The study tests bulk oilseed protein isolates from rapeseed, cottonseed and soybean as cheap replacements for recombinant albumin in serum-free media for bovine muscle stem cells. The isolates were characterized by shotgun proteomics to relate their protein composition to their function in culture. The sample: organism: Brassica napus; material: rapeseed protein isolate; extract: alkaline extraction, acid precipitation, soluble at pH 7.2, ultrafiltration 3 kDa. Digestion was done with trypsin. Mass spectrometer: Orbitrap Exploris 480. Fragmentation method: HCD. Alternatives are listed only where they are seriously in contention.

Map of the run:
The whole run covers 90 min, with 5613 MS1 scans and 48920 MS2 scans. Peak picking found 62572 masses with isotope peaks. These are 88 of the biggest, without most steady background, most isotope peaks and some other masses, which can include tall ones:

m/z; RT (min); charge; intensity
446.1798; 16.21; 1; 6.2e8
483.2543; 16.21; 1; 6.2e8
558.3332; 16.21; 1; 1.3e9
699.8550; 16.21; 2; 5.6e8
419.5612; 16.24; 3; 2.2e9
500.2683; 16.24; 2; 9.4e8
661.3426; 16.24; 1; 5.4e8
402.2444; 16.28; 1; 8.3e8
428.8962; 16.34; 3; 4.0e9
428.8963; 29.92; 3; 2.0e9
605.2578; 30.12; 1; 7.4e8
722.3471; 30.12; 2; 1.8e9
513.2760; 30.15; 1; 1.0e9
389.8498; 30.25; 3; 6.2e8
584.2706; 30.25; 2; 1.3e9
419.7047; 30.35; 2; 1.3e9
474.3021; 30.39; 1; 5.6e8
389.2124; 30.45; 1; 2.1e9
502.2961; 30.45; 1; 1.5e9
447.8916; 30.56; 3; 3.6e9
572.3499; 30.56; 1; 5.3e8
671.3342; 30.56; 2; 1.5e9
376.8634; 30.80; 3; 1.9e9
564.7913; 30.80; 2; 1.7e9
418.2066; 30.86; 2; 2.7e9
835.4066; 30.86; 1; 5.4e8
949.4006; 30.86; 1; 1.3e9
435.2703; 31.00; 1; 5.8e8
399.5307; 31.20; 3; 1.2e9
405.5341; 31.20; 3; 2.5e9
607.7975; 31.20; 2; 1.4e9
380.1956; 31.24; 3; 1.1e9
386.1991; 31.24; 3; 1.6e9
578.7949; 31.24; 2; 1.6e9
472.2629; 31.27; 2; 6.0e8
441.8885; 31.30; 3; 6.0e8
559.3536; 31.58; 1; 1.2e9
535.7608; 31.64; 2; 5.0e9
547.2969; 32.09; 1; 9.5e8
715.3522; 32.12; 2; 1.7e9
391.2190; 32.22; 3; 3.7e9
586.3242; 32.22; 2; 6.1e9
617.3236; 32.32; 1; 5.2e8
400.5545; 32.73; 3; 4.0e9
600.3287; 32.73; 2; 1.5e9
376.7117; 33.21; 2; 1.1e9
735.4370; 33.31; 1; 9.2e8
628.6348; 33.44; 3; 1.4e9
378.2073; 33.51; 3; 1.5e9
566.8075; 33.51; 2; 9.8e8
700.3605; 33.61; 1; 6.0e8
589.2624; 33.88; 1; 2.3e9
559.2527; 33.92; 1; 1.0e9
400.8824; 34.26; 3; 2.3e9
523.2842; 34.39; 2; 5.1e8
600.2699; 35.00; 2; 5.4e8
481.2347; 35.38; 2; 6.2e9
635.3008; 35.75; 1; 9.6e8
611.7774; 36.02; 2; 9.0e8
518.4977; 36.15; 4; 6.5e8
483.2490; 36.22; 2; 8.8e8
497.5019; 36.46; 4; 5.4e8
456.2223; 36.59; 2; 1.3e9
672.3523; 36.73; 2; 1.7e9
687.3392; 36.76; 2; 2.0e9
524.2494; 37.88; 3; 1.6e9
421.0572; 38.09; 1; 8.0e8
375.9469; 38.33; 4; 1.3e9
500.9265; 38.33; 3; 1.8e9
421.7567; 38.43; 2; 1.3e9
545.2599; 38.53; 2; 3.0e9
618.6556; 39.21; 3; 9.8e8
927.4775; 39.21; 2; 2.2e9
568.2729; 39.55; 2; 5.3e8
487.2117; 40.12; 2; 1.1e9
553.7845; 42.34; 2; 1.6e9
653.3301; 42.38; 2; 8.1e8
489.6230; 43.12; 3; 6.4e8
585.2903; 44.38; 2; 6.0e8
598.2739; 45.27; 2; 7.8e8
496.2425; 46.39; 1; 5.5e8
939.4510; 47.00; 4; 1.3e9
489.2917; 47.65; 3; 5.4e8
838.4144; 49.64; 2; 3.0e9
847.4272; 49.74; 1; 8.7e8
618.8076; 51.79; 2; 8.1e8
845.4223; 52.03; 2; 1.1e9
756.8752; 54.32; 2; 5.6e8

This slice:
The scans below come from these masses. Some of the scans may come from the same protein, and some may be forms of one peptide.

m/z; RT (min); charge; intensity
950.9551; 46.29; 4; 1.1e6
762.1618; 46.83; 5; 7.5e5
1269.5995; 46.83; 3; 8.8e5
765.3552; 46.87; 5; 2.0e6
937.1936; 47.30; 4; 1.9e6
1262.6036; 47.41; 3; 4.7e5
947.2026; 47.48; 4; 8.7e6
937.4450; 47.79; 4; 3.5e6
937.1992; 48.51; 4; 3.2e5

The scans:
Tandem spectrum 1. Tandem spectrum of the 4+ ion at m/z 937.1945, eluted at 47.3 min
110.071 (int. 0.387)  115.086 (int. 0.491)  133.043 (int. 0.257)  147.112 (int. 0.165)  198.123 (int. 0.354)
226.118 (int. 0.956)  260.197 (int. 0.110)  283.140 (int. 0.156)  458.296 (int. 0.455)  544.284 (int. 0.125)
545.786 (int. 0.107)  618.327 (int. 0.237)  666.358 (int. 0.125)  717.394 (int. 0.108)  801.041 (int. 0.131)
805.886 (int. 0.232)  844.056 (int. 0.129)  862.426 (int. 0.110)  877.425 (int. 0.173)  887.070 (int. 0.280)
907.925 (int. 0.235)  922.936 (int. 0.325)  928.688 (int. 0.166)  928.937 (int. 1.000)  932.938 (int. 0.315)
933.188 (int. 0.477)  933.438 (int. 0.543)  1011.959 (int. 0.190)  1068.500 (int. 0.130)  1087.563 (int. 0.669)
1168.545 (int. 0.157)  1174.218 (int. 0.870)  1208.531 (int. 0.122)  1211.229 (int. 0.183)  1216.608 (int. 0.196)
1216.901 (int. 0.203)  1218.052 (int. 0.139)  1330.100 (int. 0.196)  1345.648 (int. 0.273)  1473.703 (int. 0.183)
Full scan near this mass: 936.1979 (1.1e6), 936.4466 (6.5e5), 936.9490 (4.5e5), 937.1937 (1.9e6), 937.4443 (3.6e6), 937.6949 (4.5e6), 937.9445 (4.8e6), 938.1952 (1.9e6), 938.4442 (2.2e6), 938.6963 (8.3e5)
Peaks accounted for: H immonium (110.071), C(cam) immonium (133.043), y1 (147.112), internal-PQ-CO (198.123), internal-PQ (226.118), y2 (260.197), internal-GPQ (283.140), y4 (458.296), y9++ (544.284), b10++ (545.786), y5 (618.327), b12++ (666.358), y6 (717.394), b20+++ (801.041), y13++ (805.886), b21+++ (844.056), y14++ (862.426), y7 (877.425), b22+++ (887.070), precursor-NH3++++ (932.938), precursor-NH3++++ M+1 (933.188), precursor-NH3++++ M+2 (933.438), b17++ (1011.959), b18++ (1068.500), y9 (1087.563), y10 (1216.608), b22++ (1330.100), y11 (1345.648), y12 (1473.703)
Shortlist:
1. SQ[+0.9840]GPQQRPPLLQQC[+57.0215]C[+57.0215]NELHQEEPLC[+57.0215]VC[+57.0215]PTLK (0.40)
2. SQGPQ[+0.9840]QRPPLLQQC[+57.0215]C[+57.0215]NELHQEEPLC[+57.0215]VC[+57.0215]PTLK (0.20)
3. SQGPQQ[+0.9840]RPPLLQQC[+57.0215]C[+57.0215]NELHQEEPLC[+57.0215]VC[+57.0215]PTLK (0.20)

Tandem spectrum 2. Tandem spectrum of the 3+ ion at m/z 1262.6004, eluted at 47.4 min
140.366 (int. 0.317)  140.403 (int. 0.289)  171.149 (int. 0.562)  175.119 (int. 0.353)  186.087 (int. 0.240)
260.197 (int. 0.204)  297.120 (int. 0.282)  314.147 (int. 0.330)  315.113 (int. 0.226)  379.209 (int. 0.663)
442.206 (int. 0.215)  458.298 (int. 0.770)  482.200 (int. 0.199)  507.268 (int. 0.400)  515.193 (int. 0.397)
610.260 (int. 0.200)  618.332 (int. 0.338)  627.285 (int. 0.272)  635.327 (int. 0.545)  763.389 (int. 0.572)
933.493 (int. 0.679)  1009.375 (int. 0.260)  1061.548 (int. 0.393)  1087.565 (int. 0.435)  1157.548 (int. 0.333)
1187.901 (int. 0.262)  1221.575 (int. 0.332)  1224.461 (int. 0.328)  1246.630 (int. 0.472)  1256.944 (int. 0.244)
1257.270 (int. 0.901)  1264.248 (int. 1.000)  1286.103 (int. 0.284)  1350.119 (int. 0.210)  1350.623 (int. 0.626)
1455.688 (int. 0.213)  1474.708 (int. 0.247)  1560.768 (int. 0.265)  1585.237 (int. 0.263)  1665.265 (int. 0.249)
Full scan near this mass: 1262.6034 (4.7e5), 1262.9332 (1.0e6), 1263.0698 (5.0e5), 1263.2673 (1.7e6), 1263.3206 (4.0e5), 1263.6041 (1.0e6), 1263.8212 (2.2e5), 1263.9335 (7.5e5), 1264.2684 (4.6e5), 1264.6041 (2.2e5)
Peaks accounted for: y2 (260.197), y4 (458.298), y5 (618.332), y9 (1087.565), b22++ (1350.119), b22++ M+1 (1350.623), y12 (1474.708)
Shortlist:
1. PQSPQQRPPLLQQC[+57.0215]C[+57.0215]NELHQ[+0.9840]EEPLC[+57.0215]VC[+57.0215]PTLK (0.30)
2. PQSPQQRPPLLQQC[+57.0215]C[+57.0215]N[+0.9840]ELHQEEPLC[+57.0215]VC[+57.0215]PTLK (0.10)
3. PQ[+0.9840]SPQQRPPLLQQC[+57.0215]C[+57.0215]NELHQEEPLC[+57.0215]VC[+57.0215]PTLK (0.05)

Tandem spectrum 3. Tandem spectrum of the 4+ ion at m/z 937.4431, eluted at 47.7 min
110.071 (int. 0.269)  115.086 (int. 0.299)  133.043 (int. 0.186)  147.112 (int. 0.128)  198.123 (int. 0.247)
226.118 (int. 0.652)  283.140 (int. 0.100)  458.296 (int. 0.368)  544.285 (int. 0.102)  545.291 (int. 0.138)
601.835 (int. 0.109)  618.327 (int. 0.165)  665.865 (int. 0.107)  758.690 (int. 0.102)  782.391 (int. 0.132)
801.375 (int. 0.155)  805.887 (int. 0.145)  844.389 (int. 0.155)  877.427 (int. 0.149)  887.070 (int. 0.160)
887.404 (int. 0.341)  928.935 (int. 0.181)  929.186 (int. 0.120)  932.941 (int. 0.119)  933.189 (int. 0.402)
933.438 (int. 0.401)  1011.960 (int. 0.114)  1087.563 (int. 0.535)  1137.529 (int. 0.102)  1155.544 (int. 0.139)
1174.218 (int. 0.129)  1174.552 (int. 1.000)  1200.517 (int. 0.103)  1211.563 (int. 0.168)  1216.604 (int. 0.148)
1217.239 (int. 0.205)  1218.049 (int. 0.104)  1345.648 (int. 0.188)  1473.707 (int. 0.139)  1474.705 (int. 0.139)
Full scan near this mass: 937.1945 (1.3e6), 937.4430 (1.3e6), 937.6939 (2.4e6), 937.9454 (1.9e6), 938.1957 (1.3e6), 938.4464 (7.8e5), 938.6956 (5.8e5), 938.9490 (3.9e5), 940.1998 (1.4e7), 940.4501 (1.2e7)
Peaks accounted for: H immonium (110.071), C(cam) immonium (133.043), y1 (147.112), internal-QGP (283.140), y4 (458.296), y9++ (544.285), b10++ (545.291), b11++ (601.835), y5 (618.327), b7 (782.391), y13++ (805.887), y7 (877.427), b22+++ (887.070), b22+++ M+1 (887.404), precursor-NH3++++ (932.941), precursor-NH3++++ M+1 (933.189), precursor-NH3++++ M+2 (933.438), b17++ (1011.960), y9 (1087.563), y10 (1216.604), y11 (1345.648), y12 (1473.707), y12 M+1 (1474.705)
Shortlist:
1. SQGPQQRPPLLQ[+0.9840]QC[+57.0215]C[+57.0215]NELHQEEPLC[+57.0215]VC[+57.0215]PTLK selected as M+1 (0.50)
2. SQGPQQRPPLLQQ[+0.9840]C[+57.0215]C[+57.0215]N[+0.9840]ELHQEEPLC[+57.0215]VC[+57.0215]PTLK (0.30)

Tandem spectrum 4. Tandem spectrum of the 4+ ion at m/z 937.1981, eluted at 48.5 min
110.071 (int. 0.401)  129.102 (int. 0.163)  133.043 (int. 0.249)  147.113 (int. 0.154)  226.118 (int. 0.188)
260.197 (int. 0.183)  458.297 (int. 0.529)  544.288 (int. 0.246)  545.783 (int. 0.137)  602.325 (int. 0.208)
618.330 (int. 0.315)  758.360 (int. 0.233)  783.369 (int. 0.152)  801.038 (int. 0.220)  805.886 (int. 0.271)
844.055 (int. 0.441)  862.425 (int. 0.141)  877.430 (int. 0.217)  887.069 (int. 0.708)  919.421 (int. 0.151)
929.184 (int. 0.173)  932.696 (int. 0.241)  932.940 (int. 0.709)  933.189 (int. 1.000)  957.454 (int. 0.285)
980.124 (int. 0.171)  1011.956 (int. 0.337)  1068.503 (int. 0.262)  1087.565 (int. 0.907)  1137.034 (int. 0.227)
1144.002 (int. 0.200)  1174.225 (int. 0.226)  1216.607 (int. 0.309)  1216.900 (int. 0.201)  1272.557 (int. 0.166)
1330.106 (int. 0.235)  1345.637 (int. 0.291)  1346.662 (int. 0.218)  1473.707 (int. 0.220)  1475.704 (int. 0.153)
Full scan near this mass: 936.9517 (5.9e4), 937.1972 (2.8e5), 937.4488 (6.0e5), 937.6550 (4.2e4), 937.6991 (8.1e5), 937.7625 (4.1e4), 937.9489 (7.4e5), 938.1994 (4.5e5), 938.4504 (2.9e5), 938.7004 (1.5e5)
Peaks accounted for: H immonium (110.071), y1-H2O (129.102), C(cam) immonium (133.043), y1 (147.113), internal-PQ (226.118), y2 (260.197), y4 (458.297), y9++ (544.288), b10++ (545.783), b11++ (602.325), y5 (618.330), b19+++ (758.360), b7 (783.369), b20+++ (801.038), y13++ (805.886), b21+++ (844.055), y14++ (862.425), y7 (877.430), b22+++ (887.069), b23+++ (919.421), precursor-H2O++++ (932.696), precursor-NH3++++ (932.940), precursor-NH3++++ M+1 (933.189), b17++ (1011.956), b18++ (1068.503), y9 (1087.565), b19++ (1137.034), y18++ (1144.002), y10 (1216.607), b22++ (1330.106), y11 (1345.637), y12 (1473.707)
Shortlist:
1. SQ[+0.9840]GPQQRPPLLQQC[+57.0215]C[+57.0215]NELHQEEPLC[+57.0215]VC[+57.0215]PTLK (0.45)
2. SQGPQ[+0.9840]QRPPLLQQC[+57.0215]C[+57.0215]NELHQEEPLC[+57.0215]VC[+57.0215]PTLK (0.25)
3. SQGPQQ[+0.9840]RPPLLQQC[+57.0215]C[+57.0215]NELHQEEPLC[+57.0215]VC[+57.0215]PTLK (0.25)

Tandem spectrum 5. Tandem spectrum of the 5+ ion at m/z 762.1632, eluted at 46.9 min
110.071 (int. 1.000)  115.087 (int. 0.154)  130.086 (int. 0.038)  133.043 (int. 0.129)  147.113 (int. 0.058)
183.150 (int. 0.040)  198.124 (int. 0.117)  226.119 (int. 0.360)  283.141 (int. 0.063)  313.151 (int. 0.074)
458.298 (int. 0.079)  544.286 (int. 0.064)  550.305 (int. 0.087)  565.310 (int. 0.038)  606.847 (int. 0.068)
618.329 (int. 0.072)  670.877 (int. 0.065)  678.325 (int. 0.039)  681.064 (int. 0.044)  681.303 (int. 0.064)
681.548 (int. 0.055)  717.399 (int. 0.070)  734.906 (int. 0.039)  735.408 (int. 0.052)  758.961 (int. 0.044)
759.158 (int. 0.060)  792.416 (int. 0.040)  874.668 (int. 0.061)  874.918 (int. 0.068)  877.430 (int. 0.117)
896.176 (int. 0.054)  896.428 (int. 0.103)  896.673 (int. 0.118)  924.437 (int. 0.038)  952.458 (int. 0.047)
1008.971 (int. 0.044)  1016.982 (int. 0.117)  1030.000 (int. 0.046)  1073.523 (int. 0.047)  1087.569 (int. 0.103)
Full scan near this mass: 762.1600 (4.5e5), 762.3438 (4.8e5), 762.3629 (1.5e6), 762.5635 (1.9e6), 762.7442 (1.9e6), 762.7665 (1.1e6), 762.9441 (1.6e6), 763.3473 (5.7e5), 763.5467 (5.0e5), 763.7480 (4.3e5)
Peaks accounted for: H immonium (110.071), y1-NH3 (130.086), C(cam) immonium (133.043), y1 (147.113), a2 (198.124), b2 (226.119), b3 (313.151), y4 (458.298), y9++ (544.286), b10++ (565.310), y5 (618.329), y6 (717.399), y7 (877.430), precursor++++ (952.458), y9 (1087.569)
Shortlist:
1. PQSPQQRPPLLQQC[+57.0215]C[+57.0215]NELHQEEPLC[+57.0215]VC[+57.0215]PTLK with a sodium ion in place of a proton (+21.982 Da) (unlocalised) (0.40)

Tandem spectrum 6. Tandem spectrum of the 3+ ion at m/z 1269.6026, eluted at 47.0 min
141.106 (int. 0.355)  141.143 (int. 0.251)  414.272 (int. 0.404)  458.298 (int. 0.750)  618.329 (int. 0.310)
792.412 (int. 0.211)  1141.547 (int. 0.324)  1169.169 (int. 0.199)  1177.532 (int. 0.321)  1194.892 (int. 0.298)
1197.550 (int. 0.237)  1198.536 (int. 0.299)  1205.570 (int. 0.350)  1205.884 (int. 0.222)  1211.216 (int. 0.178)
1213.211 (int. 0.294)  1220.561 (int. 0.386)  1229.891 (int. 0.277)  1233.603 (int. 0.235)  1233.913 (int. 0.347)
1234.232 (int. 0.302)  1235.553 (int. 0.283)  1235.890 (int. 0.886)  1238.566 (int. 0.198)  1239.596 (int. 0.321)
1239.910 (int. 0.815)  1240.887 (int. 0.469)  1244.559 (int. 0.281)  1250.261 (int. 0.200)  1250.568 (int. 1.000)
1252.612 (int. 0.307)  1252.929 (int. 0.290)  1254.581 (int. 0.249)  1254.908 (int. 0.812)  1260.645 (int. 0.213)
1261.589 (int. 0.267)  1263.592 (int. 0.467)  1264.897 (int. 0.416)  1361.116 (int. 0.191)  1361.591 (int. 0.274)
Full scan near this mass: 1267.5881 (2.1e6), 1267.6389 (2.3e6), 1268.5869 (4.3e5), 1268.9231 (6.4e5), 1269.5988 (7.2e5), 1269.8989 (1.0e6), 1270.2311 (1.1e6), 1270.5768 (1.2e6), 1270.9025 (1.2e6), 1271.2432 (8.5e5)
Peaks accounted for: -
Shortlist: no confident match

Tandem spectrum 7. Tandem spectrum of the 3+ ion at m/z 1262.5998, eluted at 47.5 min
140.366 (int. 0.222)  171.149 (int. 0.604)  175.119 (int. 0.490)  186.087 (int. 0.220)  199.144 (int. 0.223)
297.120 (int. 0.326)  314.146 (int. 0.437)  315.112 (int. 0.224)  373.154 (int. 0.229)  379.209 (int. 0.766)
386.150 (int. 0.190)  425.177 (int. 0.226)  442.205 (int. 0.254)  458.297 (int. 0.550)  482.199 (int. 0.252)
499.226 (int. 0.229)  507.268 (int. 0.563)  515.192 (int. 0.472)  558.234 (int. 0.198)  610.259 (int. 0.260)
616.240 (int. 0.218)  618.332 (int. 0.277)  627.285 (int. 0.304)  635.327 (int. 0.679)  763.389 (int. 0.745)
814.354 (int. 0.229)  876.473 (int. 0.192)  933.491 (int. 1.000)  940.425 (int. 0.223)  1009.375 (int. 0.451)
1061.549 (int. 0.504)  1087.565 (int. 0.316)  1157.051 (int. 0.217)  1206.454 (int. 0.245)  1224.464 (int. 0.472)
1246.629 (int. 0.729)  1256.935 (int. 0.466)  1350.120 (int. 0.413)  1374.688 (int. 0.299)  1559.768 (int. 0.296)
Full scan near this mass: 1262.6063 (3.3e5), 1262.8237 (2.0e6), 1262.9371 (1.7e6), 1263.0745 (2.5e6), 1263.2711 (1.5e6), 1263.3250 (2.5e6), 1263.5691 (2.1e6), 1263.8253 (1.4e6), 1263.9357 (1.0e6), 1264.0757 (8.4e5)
Peaks accounted for: y4 (458.297), y5 (618.332), y9 (1087.565), b19++ (1157.051), precursor-NH3+++ (1256.935), b22++ (1350.120)
Shortlist:
1. PQSPQQRPPLLQQC[+57.0215]C[+57.0215]N[+0.9840]ELHQEEPLC[+57.0215]VC[+57.0215]PTLK (0.20)
2. PQ[+0.9840]SPQQRPPLLQQC[+57.0215]C[+57.0215]NELHQEEPLC[+57.0215]VC[+57.0215]PTLK (0.10)
3. PQSPQ[+0.9840]QRPPLLQQC[+57.0215]C[+57.0215]NELHQEEPLC[+57.0215]VC[+57.0215]PTLK (0.05)
4. PQSPQQRPPLLQ[+0.9840]QC[+57.0215]C[+57.0215]NELHQEEPLC[+57.0215]VC[+57.0215]PTLK (0.05)

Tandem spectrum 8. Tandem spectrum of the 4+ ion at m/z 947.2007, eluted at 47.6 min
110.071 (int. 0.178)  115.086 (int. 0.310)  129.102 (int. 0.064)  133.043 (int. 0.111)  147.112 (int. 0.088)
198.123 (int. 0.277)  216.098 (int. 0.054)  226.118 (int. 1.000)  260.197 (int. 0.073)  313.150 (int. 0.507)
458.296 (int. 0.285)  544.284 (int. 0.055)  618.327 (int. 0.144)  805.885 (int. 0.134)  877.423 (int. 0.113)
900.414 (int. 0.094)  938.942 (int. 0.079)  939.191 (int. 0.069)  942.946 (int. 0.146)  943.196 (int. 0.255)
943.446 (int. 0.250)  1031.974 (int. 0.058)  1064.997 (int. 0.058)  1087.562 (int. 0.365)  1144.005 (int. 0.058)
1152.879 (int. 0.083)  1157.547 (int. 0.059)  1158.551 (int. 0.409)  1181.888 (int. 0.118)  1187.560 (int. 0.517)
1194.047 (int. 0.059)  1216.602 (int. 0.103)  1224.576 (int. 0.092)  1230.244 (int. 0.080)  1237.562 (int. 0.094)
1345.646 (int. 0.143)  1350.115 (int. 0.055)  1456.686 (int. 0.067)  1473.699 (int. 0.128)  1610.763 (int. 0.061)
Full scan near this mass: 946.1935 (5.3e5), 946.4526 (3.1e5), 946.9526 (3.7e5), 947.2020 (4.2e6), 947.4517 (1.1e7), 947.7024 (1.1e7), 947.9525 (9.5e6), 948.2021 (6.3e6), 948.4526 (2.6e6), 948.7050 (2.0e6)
Peaks accounted for: H immonium (110.071), y1-H2O (129.102), C(cam) immonium (133.043), y1 (147.112), a2 (198.123), internal-QS (216.098), b2 (226.118), y2 (260.197), b3 (313.150), y4 (458.296), y9++ (544.284), y5 (618.327), y13++ (805.885), y7 (877.423), b22+++ (900.414), precursor-NH3++++ (942.946), precursor-NH3++++ M+1 (943.196), precursor-NH3++++ M+2 (943.446), b17++ (1031.974), y9 (1087.562), y18++ (1144.005), y28+++ (1158.551), y29+++ (1187.560), y10 (1216.602), y30+++ (1230.244), y11 (1345.646), b22++ (1350.115), y12-NH3 (1456.686), y12 (1473.699), y13 (1610.763)
Shortlist:
1. PQSPQQRPPLLQQ[+0.9840]C[+57.0215]C[+57.0215]NELHQEEPLC[+57.0215]VC[+57.0215]PTLK (0.25)
2. PQSPQQRPPLLQ[+0.9840]QC[+57.0215]C[+57.0215]NELHQEEPLC[+57.0215]VC[+57.0215]PTLK (0.20)
3. PQSPQ[+0.9840]QRPPLLQQC[+57.0215]C[+57.0215]NELHQEEPLC[+57.0215]VC[+57.0215]PTLK (0.20)
4. PQSPQQ[+0.9840]RPPLLQQC[+57.0215]C[+57.0215]NELHQEEPLC[+57.0215]VC[+57.0215]PTLK (0.20)

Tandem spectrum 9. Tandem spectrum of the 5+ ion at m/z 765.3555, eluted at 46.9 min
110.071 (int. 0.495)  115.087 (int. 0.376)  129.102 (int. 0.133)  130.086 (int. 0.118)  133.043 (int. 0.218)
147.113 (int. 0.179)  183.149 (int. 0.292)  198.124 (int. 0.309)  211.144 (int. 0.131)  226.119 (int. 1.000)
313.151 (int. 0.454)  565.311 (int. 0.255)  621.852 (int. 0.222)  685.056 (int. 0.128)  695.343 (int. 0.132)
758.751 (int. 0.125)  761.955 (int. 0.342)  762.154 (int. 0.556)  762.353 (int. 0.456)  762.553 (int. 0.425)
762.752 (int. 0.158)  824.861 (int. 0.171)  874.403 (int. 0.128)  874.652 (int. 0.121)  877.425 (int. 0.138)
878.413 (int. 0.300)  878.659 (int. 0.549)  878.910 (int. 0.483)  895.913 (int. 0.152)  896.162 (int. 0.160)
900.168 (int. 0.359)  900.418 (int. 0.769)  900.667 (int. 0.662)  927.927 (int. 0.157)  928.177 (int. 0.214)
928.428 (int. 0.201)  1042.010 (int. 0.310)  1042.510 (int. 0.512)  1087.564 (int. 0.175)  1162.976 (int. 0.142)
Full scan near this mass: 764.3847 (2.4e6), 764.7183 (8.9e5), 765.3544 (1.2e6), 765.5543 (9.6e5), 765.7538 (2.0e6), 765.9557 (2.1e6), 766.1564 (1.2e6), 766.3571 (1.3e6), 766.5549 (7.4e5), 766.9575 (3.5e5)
Peaks accounted for: H immonium (110.071), y1-H2O (129.102), y1-NH3 (130.086), C(cam) immonium (133.043), y1 (147.113), a2 (198.124), b2 (226.119), b3 (313.151), b10++ (565.311), b11++ (621.852), precursor-NH3^5 (761.955), precursor-NH3^5 M+1 (762.154), precursor-NH3^5 M+2 (762.353), precursor-NH3^5 M+3 (762.553), y13++ (824.861), y7 (877.425), y9 (1087.564), y18++ (1162.976)
Shortlist:
1. PQSPQQRPPLLQQC[+57.0215]C[+57.0215]NELHQEEPLC[+57.0215]VC[+57.0215]PTLK plus a calcium ion in place of two protons (+37.947 Da), site not determined (0.40)

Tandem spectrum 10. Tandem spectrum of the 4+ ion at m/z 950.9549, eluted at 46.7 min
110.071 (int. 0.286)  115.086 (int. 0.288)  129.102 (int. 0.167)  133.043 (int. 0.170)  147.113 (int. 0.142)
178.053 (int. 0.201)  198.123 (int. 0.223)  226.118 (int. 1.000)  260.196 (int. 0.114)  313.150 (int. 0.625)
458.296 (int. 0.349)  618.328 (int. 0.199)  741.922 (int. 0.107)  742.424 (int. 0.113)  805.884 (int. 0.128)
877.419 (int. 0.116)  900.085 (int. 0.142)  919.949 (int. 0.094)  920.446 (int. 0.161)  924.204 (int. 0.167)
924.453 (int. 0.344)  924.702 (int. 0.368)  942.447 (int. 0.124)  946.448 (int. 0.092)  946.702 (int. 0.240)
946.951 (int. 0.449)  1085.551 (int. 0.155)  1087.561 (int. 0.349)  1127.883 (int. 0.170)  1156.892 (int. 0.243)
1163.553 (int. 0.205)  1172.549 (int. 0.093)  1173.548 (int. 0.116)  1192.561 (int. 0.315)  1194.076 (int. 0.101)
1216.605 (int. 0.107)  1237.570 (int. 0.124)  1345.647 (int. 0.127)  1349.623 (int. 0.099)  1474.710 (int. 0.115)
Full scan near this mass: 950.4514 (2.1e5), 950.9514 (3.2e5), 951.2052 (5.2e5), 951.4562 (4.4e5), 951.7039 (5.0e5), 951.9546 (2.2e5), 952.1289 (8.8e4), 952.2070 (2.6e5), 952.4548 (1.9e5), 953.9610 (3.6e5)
Peaks accounted for: H immonium (110.071), y1-H2O (129.102), C(cam) immonium (133.043), y1 (147.113), a2 (198.123), b2 (226.118), y2 (260.196), b3 (313.150), y4 (458.296), y5 (618.328), y13++ (805.884), y7 (877.419), precursor-H2O++++ (946.448), precursor-NH3++++ (946.702), precursor-NH3++++ M+1 (946.951), y9 (1087.561), y28+++ (1163.553), y29+++ (1192.561), y10 (1216.605), y11 (1345.647)
Shortlist:
1. PQSPQQRPP[+15.9949]LLQQC[+57.0215]C[+57.0215]NELHQEEPLC[+57.0215]VC[+57.0215]PTLK (0.10)
2. PQSP[+15.9949]QQRPPLLQQC[+57.0215]C[+57.0215]NELHQEEPLC[+57.0215]VC[+57.0215]PTLK (0.10)
3. PQSPQQRP[+15.9949]PLLQQC[+57.0215]C[+57.0215]NELHQEEPLC[+57.0215]VC[+57.0215]PTLK (0.10)

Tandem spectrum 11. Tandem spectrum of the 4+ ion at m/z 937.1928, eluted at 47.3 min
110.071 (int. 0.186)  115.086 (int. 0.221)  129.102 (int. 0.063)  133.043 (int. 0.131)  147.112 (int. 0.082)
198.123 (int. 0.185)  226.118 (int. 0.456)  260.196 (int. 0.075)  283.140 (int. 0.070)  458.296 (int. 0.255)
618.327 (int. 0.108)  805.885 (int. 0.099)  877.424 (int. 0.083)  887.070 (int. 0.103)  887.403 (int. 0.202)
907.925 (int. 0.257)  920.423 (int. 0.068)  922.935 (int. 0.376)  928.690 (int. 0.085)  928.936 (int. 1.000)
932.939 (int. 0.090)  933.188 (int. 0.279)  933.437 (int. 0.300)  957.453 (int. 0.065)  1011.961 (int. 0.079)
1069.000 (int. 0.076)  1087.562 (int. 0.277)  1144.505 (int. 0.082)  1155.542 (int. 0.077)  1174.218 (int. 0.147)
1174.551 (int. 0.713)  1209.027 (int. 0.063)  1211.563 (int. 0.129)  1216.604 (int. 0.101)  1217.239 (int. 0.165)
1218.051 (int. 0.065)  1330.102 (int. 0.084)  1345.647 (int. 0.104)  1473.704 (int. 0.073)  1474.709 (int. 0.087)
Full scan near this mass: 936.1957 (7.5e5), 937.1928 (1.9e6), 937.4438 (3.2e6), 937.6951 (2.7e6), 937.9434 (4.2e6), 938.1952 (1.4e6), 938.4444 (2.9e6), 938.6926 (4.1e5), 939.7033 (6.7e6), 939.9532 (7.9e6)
Peaks accounted for: H immonium (110.071), y1-H2O (129.102), C(cam) immonium (133.043), y1 (147.112), y2 (260.196), internal-QGP (283.140), y4 (458.296), y5 (618.327), y13++ (805.885), y7 (877.424), b22+++ (887.070), b22+++ M+1 (887.403), precursor-NH3++++ (932.939), precursor-NH3++++ M+1 (933.188), precursor-NH3++++ M+2 (933.437), b17++ (1011.961), y9 (1087.562), y10 (1216.604), b22++ (1330.102), y11 (1345.647), y12 (1473.704), y12 M+1 (1474.709)
Shortlist:
1. SQGPQQRPPLLQQC[+57.0215]C[+57.0215]N[+0.9840]ELHQEEPLC[+57.0215]VC[+57.0215]PTLK (0.35)
2. SQ[+0.9840]GPQQRPPLLQQC[+57.0215]C[+57.0215]NELHQEEPLC[+57.0215]VC[+57.0215]PTLK (0.15)
3. SQGPQQRPPLLQ[+0.9840]QC[+57.0215]C[+57.0215]NELHQEEPLC[+57.0215]VC[+57.0215]PTLK (0.10)
4. SQGPQQRPPLLQQ[+0.9840]C[+57.0215]C[+57.0215]NELHQEEPLC[+57.0215]VC[+57.0215]PTLK (0.10)

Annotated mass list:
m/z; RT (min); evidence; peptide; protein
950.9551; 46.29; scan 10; PQSPQQRPP[+15.9949]LLQQC[+57.0215]C[+57.0215]NELHQEEPLC[+57.0215]VC[+57.0215]PTLK (only a guess); a variant or close relative of NAP1, if the peptide is right
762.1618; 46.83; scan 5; PQSPQQRPPLLQQC[+57.0215]C[+57.0215]NELHQEEPLC[+57.0215]VC[+57.0215]PTLK, carrying a sodium ion in place of a proton (+21.982 Da) at an undetermined site (only a guess); a variant or close relative of NAP1, if the peptide is right
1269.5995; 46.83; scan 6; unknown; -
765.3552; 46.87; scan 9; PQSPQQRPPLLQQC[+57.0215]C[+57.0215]NELHQEEPLC[+57.0215]VC[+57.0215]PTLK, carrying a calcium ion in place of two protons (+37.947 Da) at an undetermined site (only a guess); a variant or close relative of NAP1, if the peptide is right
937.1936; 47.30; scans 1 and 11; SQ[+0.9840]GPQQRPPLLQQC[+57.0215]C[+57.0215]NELHQEEPLC[+57.0215]VC[+57.0215]PTLK (only a guess); a variant or close relative of NAP1, if the peptide is right
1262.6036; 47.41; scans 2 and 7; PQSPQQRPPLLQQC[+57.0215]C[+57.0215]NELHQ[+0.9840]EEPLC[+57.0215]VC[+57.0215]PTLK (only a guess); a variant or close relative of NAP1, if the peptide is right
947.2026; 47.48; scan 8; PQSPQQRPPLLQQ[+0.9840]C[+57.0215]C[+57.0215]NELHQEEPLC[+57.0215]VC[+57.0215]PTLK (site uncertain); a variant or close relative of NAP1
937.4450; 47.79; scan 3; SQGPQQRPPLLQ[+0.9840]QC[+57.0215]C[+57.0215]NELHQEEPLC[+57.0215]VC[+57.0215]PTLK selected as M+1 (only a guess); a variant or close relative of NAP1, if the peptide is right
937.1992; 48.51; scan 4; SQ[+0.9840]GPQQRPPLLQQC[+57.0215]C[+57.0215]NELHQEEPLC[+57.0215]VC[+57.0215]PTLK (site uncertain); a variant or close relative of NAP1

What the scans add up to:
- Scans 4 and 8: 2 peptides of Napin (NAP1, P17333) or of its close relatives. Scans 1, 2, 3, 5, 7, 9, 10 and 11 may belong here too.